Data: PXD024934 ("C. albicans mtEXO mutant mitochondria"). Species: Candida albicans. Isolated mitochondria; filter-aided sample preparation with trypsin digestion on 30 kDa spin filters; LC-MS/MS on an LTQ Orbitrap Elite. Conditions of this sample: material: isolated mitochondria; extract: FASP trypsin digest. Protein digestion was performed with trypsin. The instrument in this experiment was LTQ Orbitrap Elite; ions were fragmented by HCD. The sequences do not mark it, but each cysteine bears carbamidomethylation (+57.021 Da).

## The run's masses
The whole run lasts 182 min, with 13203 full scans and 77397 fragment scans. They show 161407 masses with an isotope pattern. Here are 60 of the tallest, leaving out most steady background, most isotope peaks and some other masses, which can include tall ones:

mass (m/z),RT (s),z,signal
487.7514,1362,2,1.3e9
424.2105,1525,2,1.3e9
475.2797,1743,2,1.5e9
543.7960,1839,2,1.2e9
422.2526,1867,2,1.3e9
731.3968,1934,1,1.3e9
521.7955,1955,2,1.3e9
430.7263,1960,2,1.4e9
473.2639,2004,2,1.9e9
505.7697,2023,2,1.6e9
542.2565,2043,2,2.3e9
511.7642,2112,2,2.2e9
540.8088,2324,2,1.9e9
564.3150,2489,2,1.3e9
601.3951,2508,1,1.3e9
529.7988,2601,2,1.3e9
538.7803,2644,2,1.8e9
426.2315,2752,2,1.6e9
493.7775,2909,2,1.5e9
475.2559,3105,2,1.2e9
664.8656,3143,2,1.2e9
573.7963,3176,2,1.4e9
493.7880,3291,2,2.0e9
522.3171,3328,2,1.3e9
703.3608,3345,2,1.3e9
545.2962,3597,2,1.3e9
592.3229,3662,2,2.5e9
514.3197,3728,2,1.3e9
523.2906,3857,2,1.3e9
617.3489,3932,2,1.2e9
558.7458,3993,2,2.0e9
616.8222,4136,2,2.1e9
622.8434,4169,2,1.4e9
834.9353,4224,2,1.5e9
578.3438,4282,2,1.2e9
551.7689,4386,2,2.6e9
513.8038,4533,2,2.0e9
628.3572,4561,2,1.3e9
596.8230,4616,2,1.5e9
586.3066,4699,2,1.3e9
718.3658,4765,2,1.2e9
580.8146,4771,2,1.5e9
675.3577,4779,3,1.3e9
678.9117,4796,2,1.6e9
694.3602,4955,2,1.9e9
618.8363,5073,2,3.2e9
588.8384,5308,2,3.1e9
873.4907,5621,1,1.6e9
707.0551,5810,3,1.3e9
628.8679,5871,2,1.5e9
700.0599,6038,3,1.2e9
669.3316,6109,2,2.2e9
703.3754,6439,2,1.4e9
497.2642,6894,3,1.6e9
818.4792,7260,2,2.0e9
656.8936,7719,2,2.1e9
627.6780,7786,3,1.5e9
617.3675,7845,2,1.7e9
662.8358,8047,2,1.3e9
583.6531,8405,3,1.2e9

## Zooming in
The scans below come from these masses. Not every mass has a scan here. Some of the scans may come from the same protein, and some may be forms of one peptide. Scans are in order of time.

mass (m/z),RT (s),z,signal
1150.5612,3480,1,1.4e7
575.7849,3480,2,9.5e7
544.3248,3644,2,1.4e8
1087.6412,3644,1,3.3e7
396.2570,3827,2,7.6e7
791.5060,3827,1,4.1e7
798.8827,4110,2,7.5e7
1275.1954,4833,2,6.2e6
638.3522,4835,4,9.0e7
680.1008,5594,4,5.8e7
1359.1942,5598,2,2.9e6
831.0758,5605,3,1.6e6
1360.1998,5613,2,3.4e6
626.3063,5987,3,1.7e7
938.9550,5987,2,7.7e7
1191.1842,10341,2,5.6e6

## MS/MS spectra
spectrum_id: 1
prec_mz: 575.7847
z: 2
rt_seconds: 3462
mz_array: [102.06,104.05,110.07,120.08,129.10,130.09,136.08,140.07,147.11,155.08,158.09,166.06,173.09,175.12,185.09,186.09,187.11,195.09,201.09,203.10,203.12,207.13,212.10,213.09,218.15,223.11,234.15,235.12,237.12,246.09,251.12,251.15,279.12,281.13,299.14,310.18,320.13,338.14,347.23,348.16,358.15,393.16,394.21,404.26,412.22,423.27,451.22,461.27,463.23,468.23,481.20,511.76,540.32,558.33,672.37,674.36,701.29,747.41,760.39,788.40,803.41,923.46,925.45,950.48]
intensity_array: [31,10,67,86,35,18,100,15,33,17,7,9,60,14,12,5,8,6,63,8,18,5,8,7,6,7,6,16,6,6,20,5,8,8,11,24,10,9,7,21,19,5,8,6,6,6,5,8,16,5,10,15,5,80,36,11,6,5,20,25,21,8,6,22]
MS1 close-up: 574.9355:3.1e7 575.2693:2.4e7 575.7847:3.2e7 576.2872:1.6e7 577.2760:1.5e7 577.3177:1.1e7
Interpreted peaks: 147.11 y1+ | 347.23 y3+ | 404.26 y4+ | 461.27 y5+ | 558.33 y6+ | 672.37 y7+ | 803.41 y8+ | 950.48 y9+ | 201.09 b2+ | 348.16 b3+ | 129.10 y1-H2O+ | 130.09 y1-NH3+ | 540.32 y6-H2O+ | 173.09 a2+ | 155.08 internal PG | 212.10 internal NP | 246.09 internal MN | 251.12 internal FM-CO | 279.12 internal FM | 299.14 internal PGGS | 393.16 internal FMN | 412.22 internal PGGSI | 102.06 E immonium | 104.05 M immonium | 120.08 F immonium
Peptide: AEFMNPGGSIK
How sure: almost certain, 99%

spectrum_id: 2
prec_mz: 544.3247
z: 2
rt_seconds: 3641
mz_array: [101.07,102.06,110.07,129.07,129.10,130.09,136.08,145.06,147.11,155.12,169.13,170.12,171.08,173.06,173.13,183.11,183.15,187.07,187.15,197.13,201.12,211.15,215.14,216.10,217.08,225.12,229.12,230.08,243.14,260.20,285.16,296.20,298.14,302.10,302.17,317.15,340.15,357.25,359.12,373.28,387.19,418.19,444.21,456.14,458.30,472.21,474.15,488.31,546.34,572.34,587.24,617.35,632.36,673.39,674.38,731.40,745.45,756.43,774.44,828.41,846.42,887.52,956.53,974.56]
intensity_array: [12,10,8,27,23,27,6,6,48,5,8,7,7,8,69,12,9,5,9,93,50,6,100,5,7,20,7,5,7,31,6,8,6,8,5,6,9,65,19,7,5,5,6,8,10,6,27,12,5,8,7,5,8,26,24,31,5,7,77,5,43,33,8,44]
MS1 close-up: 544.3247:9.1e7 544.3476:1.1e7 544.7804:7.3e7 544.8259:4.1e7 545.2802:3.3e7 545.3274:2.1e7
Interpreted peaks: 147.11 y1+ | 260.20 y2+ | 357.25 y3+ | 458.30 y4+ | 572.34 y5+ | 673.39 y6+ | 774.44 y7+ | 887.52 y8+ | 974.56 y9+ | 201.12 b2+ | 731.40 b7+ | 129.10 y1-H2O+ | 130.09 y1-NH3+ | 756.43 y7-H2O+ | 183.11 b2-H2O+ | 296.20 b3-H2O+ | 173.13 a2+ | 183.15 internal PL-CO | 187.15 internal IT-CO | 197.13 internal IT-H2O | 211.15 internal PL | 215.14 internal IT | 216.10 internal TN | 302.17 internal SIT | 317.15 internal TTN | 418.19 internal TTNT
Peptide: ISITTNTPLK
How sure: almost certain, 99%

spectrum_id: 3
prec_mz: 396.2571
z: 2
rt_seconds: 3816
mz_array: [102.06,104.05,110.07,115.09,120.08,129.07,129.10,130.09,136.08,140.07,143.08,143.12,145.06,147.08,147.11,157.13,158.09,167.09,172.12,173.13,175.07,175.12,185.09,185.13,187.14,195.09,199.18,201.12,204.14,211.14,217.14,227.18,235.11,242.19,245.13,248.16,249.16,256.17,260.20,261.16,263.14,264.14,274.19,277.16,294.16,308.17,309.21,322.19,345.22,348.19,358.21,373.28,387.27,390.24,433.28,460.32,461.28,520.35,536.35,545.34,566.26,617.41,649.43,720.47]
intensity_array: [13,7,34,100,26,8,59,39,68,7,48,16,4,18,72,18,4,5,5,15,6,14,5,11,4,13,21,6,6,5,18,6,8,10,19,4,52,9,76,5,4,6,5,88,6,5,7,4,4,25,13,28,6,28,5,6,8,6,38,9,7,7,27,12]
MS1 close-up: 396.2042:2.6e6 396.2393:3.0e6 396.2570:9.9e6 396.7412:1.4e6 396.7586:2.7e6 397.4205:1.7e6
Interpreted peaks: 147.11 y1+ | 260.20 y2+ | 373.28 y3+ | 536.35 y4+ | 649.43 y5+ | 720.47 y6+ | 143.08 b2+ | 256.17 b3+ | 129.10 y1-H2O+ | 130.09 y1-NH3+ | 242.19 y2-H2O+ | 115.09 a2+ | 157.13 internal AL-CO | 185.13 internal AL | 199.18 internal II-CO | 227.18 internal II | 249.16 internal LY-CO | 277.16 internal LY | 348.19 internal ALY | 390.24 internal LYI | 461.28 internal ALYI | 136.08 Y immonium
Peptide: AALYIIK
How sure: almost certain, 99%

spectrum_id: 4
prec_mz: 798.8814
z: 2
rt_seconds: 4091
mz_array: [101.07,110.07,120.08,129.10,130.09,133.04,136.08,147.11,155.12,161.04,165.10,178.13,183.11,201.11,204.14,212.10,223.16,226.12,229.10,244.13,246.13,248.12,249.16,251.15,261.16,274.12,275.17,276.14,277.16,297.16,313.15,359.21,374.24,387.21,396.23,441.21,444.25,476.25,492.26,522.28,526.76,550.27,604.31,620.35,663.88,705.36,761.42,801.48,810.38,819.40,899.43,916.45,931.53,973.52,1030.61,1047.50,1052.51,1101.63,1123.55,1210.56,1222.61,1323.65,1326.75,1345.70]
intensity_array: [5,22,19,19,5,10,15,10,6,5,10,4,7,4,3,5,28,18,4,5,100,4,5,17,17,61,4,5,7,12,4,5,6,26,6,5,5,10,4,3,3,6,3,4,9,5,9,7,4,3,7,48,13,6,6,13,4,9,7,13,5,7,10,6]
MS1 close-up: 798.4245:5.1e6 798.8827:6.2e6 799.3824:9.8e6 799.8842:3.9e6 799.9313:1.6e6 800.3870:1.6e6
Interpreted peaks: 147.11 y1+ | 261.16 y2+ | 476.25 y4+ | 604.31 y5+ | 705.36 y6+ | 819.40 y7+ | 916.45 y8+ | 1047.50 y9+ | 1210.56 y10+ | 1323.65 y11+ | 274.12 b2+ | 387.21 b3+ | 550.27 b4+ | 129.10 y1-H2O+ | 130.09 y1-NH3+ | 244.13 y2-NH3+ | 899.43 y8-NH3+ | 133.04 a1+ | 246.13 a2+ | 359.21 a3+ | 522.28 a4+ | 201.11 internal MP-CO | 212.10 internal PN | 229.10 internal MP | 249.16 internal IY-CO | 277.16 internal IY | 313.15 internal PNT | 441.21 internal PNTQ | 101.07 Q immonium | 136.08 Y immonium
Peptide: CIIYMPNTQSQNK
How sure: almost certain, 99%

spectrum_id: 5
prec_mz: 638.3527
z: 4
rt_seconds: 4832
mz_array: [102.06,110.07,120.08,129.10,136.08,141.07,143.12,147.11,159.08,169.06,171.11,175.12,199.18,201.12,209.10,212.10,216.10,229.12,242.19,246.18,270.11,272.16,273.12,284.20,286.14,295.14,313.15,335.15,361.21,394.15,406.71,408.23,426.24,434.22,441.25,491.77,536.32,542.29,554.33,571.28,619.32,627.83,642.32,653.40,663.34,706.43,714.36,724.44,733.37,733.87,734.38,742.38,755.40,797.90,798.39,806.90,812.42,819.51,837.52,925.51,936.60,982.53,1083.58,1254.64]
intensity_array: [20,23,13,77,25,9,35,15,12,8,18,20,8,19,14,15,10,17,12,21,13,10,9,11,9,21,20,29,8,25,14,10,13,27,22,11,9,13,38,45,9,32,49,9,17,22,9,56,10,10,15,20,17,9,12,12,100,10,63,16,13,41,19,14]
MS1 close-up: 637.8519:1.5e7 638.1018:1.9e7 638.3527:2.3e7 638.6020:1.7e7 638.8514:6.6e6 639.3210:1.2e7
Interpreted peaks: 175.12 y1+ | 335.15 y2+ | 434.22 y3+ | 571.28 y4+ | 286.14 y4++ | 642.32 y5+ | 755.40 y6+ | 812.42 y7+ | 406.71 y7++ | 925.51 y8+ | 982.53 y9+ | 491.77 y9++ | 1083.58 y10+ | 542.29 y10++ | 1254.64 y12+ | 627.83 y12++ | 663.34 y13++ | 742.38 y15++ | 806.90 y16++ | 171.11 b2+ | 284.20 b3+ | 724.44 b8+ | 837.52 b9+ | 936.60 b10+ | 313.15 y5-NH3++ | 619.32 y12-NH3++ | 733.37 y15-H2O++ | 733.87 y15-NH3++ | 797.90 y16-H2O++ | 798.39 y16-NH3++ | 706.43 b8-H2O+ | 819.51 b9-H2O+ | 143.12 a2+ | 141.07 internal GT-H2O | 159.08 internal GT | 201.12 internal VE-CO | 209.10 internal AH | 212.10 internal PGG | 216.10 internal NT | 229.12 internal VE | 242.19 internal IK | 272.16 internal GTI | 273.12 internal GNT | 426.24 internal PGGTI | 102.06 E immonium | 110.07 H immonium | 734.38 y15-NH3++ iso1
Peptide: GLIKPGGTIVEGTAGNTGIGLAHVCR at M+2
How sure: almost certain, 99%

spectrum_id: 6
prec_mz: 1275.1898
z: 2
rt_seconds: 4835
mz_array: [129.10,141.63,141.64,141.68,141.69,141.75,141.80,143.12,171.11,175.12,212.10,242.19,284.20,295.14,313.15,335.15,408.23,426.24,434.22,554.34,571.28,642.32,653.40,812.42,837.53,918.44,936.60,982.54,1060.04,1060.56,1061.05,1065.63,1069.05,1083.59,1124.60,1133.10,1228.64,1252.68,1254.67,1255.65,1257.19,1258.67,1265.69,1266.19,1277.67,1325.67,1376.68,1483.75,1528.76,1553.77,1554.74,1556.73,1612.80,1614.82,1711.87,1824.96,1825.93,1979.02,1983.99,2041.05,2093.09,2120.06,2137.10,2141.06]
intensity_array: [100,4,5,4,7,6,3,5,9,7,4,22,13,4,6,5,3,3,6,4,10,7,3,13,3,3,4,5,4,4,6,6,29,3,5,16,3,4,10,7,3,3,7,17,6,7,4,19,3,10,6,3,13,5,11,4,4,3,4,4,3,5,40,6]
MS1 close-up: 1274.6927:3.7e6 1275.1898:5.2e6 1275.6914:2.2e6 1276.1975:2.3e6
Interpreted peaks: 175.12 y1+ | 335.15 y2+ | 434.22 y3+ | 571.28 y4+ | 642.32 y5+ | 812.42 y7+ | 982.54 y9+ | 1083.59 y10+ | 1254.67 y12+ | 1325.67 y13+ | 1483.75 y15+ | 1612.80 y16+ | 1711.87 y17+ | 1824.96 y18+ | 2137.10 y22+ | 1069.05 y22++ | 1133.10 y23++ | 171.11 b2+ | 284.20 b3+ | 837.53 b9+ | 936.60 b10+ | 1065.63 b11+ | 2120.06 y22-NH3+ | 1060.04 y22-H2O++ | 1060.56 y22-NH3++ | 1124.60 y23-NH3++ | 143.12 a2+ | 1265.69 parent-H2O++ | 1266.19 parent-NH3++ | 212.10 internal PGG | 242.19 internal IK | 313.15 internal PGGT | 426.24 internal PGGTI
Peptide: GLIKPGGTIVEGTAGNTGIGLAHVCR at M+1
How sure: almost certain, 99%

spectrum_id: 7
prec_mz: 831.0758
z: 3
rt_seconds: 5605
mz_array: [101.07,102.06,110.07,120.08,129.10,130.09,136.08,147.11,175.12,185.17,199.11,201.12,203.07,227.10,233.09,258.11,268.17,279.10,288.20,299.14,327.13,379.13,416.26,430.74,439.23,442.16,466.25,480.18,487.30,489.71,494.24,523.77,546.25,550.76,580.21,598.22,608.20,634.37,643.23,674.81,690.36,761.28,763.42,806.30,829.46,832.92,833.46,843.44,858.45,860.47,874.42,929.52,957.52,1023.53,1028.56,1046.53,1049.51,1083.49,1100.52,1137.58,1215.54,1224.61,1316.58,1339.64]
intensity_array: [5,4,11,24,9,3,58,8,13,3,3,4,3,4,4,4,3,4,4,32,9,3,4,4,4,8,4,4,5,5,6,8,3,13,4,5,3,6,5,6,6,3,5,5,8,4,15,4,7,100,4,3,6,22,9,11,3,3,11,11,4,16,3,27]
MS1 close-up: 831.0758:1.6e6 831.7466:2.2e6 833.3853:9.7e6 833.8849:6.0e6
Interpreted peaks: 147.11 y1+ | 874.42 y7+ | 1100.52 y9+ | 550.76 y9++ | 1215.54 y10+ | 258.11 b3+ | 494.24 b5+ | 690.36 b7+ | 858.45 b9+ | 957.52 b10+ | 1028.56 b11+ | 129.10 y1-H2O+ | 130.09 y1-NH3+ | 201.12 y2-NH3+ | 466.25 y4-NH3+ | 1083.49 y9-NH3+ | 101.07 a2+ | 929.52 a10+ | 268.17 internal VPA | 102.06 E immonium | 110.07 H immonium | 120.08 F immonium | 136.08 Y immonium
Peptide: GAEVHPVPAVAFTDPENYNHQAK
How sure: almost certain, 99%

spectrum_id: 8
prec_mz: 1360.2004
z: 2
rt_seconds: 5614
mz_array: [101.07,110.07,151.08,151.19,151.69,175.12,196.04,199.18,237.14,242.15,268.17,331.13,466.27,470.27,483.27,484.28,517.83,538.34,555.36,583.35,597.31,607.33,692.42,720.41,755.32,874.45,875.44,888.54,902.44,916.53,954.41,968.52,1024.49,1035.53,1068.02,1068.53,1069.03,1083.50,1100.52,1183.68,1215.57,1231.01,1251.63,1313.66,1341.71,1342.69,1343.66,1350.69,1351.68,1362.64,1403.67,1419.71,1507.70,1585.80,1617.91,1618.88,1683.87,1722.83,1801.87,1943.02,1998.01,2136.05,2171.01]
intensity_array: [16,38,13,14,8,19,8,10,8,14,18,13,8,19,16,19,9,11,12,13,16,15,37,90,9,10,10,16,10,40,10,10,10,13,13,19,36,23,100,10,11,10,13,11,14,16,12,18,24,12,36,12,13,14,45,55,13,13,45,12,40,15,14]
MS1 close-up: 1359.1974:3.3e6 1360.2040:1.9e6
Interpreted peaks: 483.27 y4+ | 597.31 y5+ | 1100.52 y9+ | 1215.57 y10+ | 1801.87 y16+ | 1998.01 y18+ | 1068.02 y19++ | 484.28 b5+ | 583.35 b6+ | 720.41 b7+ | 916.53 b9+ | 1183.68 b12+ | 1083.50 y9-NH3+ | 466.27 b5-H2O+ | 199.18 a2+ | 1350.69 parent-NH3++ | 242.15 internal LGA | 268.17 internal VPA | 101.07 Q immonium | 110.07 H immonium | 1068.53 y19++ iso1 | 1069.03 y19++ iso2
Peptide: LLGAEVHPVPAVAFTDPENYNHQAK at M+2
How sure: highly likely, 90%

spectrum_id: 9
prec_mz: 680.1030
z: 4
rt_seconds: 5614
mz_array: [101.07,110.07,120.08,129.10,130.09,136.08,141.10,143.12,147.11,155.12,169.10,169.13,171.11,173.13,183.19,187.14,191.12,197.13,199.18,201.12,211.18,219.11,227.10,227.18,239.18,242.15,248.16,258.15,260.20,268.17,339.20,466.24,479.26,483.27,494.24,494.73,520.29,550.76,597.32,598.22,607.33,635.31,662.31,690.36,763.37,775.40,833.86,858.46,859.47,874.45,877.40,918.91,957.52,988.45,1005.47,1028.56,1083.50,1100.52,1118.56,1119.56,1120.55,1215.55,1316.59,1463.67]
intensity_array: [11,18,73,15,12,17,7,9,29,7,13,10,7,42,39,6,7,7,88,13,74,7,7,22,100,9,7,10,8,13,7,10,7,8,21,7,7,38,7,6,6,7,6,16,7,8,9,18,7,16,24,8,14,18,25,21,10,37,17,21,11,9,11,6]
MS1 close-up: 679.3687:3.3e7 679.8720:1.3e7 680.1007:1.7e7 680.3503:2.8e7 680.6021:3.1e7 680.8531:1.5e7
Against scan 7, this peptide measures about 226.18 Da heavier. Shared peaks include scan 7's y1+, y9+, y9++ and y10+.
Interpreted peaks: 147.11 y1+ | 483.27 y4+ | 597.32 y5+ | 1100.52 y9+ | 550.76 y9++ | 1215.55 y10+ | 1316.59 y11+ | 1463.67 y12+ | 227.18 b2+ | 129.10 y1-H2O+ | 130.09 y1-NH3+ | 201.12 y2-NH3+ | 466.24 y4-NH3+ | 1083.50 y9-NH3+ | 199.18 a2+ | 242.15 internal LGA | 268.17 internal VPA | 339.20 internal PAVA | 101.07 Q immonium | 110.07 H immonium | 120.08 F immonium | 136.08 Y immonium
Peptide: LLGAEVHPVPAVAFTDPENYNHQAK
How sure: highly likely, 90%

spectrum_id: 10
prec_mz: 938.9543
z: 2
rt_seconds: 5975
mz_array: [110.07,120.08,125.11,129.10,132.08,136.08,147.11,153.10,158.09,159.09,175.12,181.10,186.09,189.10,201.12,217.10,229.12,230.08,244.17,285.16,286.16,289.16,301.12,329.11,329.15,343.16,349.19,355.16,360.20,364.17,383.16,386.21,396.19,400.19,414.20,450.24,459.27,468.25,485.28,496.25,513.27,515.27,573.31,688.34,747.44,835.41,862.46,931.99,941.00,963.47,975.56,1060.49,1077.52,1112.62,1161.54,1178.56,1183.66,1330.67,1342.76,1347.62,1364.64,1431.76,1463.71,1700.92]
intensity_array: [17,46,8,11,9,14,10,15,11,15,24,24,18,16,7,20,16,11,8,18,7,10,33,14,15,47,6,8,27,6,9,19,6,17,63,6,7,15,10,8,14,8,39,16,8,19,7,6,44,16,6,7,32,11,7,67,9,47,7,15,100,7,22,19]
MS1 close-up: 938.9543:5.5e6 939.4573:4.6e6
Interpreted peaks: 175.12 y1+ | 289.16 y2+ | 360.20 y3+ | 459.27 y4+ | 573.31 y5+ | 688.34 y6+ | 835.41 y7+ | 963.47 y8+ | 1077.52 y9+ | 1178.56 y10+ | 1364.64 y11+ | 1463.71 y12+ | 229.12 b2+ | 343.16 b3+ | 414.20 b4+ | 513.27 b5+ | 158.09 y1-NH3+ | 1060.49 y9-NH3+ | 1161.54 y10-NH3+ | 1347.62 y11-NH3+ | 396.19 b4-H2O+ | 496.25 b5-NH3+ | 201.12 a2+ | 386.21 a4+ | 485.28 a5+ | 186.09 internal NA | 230.08 internal DN | 285.16 internal NAV | 286.16 internal VW | 301.12 internal DNA | 329.15 internal DNV | 400.19 internal DNAV | 120.08 F immonium | 159.09 W immonium
Peptide: LDNAVWTNQFDNVANR
How sure: almost certain, 99%

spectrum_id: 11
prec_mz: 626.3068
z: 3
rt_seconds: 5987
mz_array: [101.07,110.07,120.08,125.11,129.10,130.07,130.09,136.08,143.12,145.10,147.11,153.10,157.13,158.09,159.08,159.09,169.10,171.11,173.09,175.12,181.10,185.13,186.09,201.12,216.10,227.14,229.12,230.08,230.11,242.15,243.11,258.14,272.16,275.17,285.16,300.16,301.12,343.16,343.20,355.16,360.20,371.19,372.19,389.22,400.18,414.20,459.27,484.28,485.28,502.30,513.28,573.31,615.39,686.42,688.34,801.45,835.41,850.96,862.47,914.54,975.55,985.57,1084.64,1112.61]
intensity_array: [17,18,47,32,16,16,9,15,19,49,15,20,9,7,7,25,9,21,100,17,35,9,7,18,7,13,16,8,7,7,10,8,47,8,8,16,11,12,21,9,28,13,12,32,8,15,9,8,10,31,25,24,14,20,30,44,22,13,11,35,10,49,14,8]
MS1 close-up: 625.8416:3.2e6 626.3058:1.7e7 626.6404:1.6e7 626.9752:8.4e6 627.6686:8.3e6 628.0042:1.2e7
The same neutral mass as scan 10, in a different charge state and at about the same time. Shared peaks include that scan's b3+, b4+, y1+, y3+, y4+, y5+, y6+ and y7+.
Interpreted peaks: 175.12 y1+ | 360.20 y3+ | 459.27 y4+ | 573.31 y5+ | 688.34 y6+ | 835.41 y7+ | 229.12 b2+ | 343.16 b3+ | 414.20 b4+ | 158.09 y1-NH3+ | 201.12 a2+ | 285.16 internal NAV | 301.12 internal DNA | 400.18 internal DNAV | 101.07 Q immonium | 120.08 F immonium | 159.09 W immonium
Peptide: LDNAVWTNQFDNVANR
How sure: almost certain, 99%

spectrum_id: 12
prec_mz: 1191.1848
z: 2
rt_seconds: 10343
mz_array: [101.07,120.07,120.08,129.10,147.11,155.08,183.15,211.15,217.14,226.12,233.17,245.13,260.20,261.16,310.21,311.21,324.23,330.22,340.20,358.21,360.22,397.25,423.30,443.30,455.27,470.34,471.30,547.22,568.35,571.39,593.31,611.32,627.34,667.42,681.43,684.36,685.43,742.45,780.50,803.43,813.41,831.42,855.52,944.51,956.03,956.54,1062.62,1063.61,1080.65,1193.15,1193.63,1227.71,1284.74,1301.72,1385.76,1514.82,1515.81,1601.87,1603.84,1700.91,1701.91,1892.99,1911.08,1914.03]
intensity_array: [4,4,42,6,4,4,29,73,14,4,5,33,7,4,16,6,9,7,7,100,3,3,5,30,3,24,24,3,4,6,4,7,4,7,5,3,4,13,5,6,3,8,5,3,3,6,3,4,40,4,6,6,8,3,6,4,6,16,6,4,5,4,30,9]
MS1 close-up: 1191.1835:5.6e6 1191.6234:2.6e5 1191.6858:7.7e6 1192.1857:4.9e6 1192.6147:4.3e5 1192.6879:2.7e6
Interpreted peaks: 147.11 y1+ | 260.20 y2+ | 470.34 y4+ | 571.39 y5+ | 685.43 y6+ | 742.45 y7+ | 855.52 y8+ | 1080.65 y11+ | 1227.71 y12+ | 1284.74 y13+ | 1385.76 y14+ | 1514.82 y15+ | 1601.87 y16+ | 1700.91 y17+ | 1911.08 y19+ | 956.03 y19++ | 211.15 b2+ | 358.21 b3+ | 471.30 b4+ | 568.35 b5+ | 681.43 b6+ | 780.50 b7+ | 1301.72 b12+ | 129.10 y1-H2O+ | 667.42 y6-H2O+ | 1062.62 y11-H2O+ | 1063.61 y11-NH3+ | 340.20 b3-H2O+ | 183.15 a2+ | 330.22 a3+ | 443.30 a4+ | 155.08 internal PG | 217.14 internal PF-CO | 226.12 internal PGA | 233.17 internal FI-CO | 245.13 internal PF | 261.16 internal FI | 310.21 internal PLV | 324.23 internal IPL | 397.25 internal PLVS | 423.30 internal IPLV | 455.27 internal PFIP | 627.34 internal PLVSET | 120.08 F immonium | 956.54 y19++ iso1 | 1701.91 y17+ iso1
Peptide: LPFIPLVSETGFPGAIGNTPLLK
How sure: almost certain, 99%

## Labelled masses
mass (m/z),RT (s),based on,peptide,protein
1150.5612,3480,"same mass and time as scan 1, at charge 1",AEFMNPGGSIK,Cysteine synthase 1 (A0A1D8PRJ1)
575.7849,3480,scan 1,AEFMNPGGSIK,Cysteine synthase 1 (A0A1D8PRJ1)
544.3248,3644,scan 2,ISITTNTPLK,Cysteine synthase 1 (A0A1D8PRJ1)
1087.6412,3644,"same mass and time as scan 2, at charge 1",ISITTNTPLK,Cysteine synthase 1 (A0A1D8PRJ1)
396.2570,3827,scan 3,AALYIIK,Cysteine synthase 1 (A0A1D8PRJ1)
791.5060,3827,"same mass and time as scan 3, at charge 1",AALYIIK,Cysteine synthase 1 (A0A1D8PRJ1)
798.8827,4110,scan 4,CIIYMPNTQSQNK,Cysteine synthase 1 (A0A1D8PRJ1)
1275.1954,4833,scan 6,GLIKPGGTIVEGTAGNTGIGLAHVCR at M+1,Cysteine synthase 1 (A0A1D8PRJ1)
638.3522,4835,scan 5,GLIKPGGTIVEGTAGNTGIGLAHVCR at M+2,Cysteine synthase 1 (A0A1D8PRJ1)
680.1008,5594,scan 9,LLGAEVHPVPAVAFTDPENYNHQAK,Cysteine synthase 1 (A0A1D8PRJ1)
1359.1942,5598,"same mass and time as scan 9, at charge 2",LLGAEVHPVPAVAFTDPENYNHQAK,Cysteine synthase 1 (A0A1D8PRJ1)
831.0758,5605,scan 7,GAEVHPVPAVAFTDPENYNHQAK,Cysteine synthase 1 (A0A1D8PRJ1)
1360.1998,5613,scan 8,LLGAEVHPVPAVAFTDPENYNHQAK at M+2,Cysteine synthase 1 (A0A1D8PRJ1)
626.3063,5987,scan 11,LDNAVWTNQFDNVANR,Cysteine synthase 1 (A0A1D8PRJ1)
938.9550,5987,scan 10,LDNAVWTNQFDNVANR,Cysteine synthase 1 (A0A1D8PRJ1)
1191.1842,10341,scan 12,LPFIPLVSETGFPGAIGNTPLLK,Cysteine synthase 1 (A0A1D8PRJ1)

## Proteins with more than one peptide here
- Scans 1, 2, 3, 4, 5, 6, 7, 8, 9, 10, 11 and 12: 9 peptides of Cysteine synthase 1 (CAALFM_C704210CA, A0A1D8PRJ1). These scans cover residues 10-42, 58-68, 71-77, 83-108, 114-126, 132-156 and 162-177 of its 365 residues.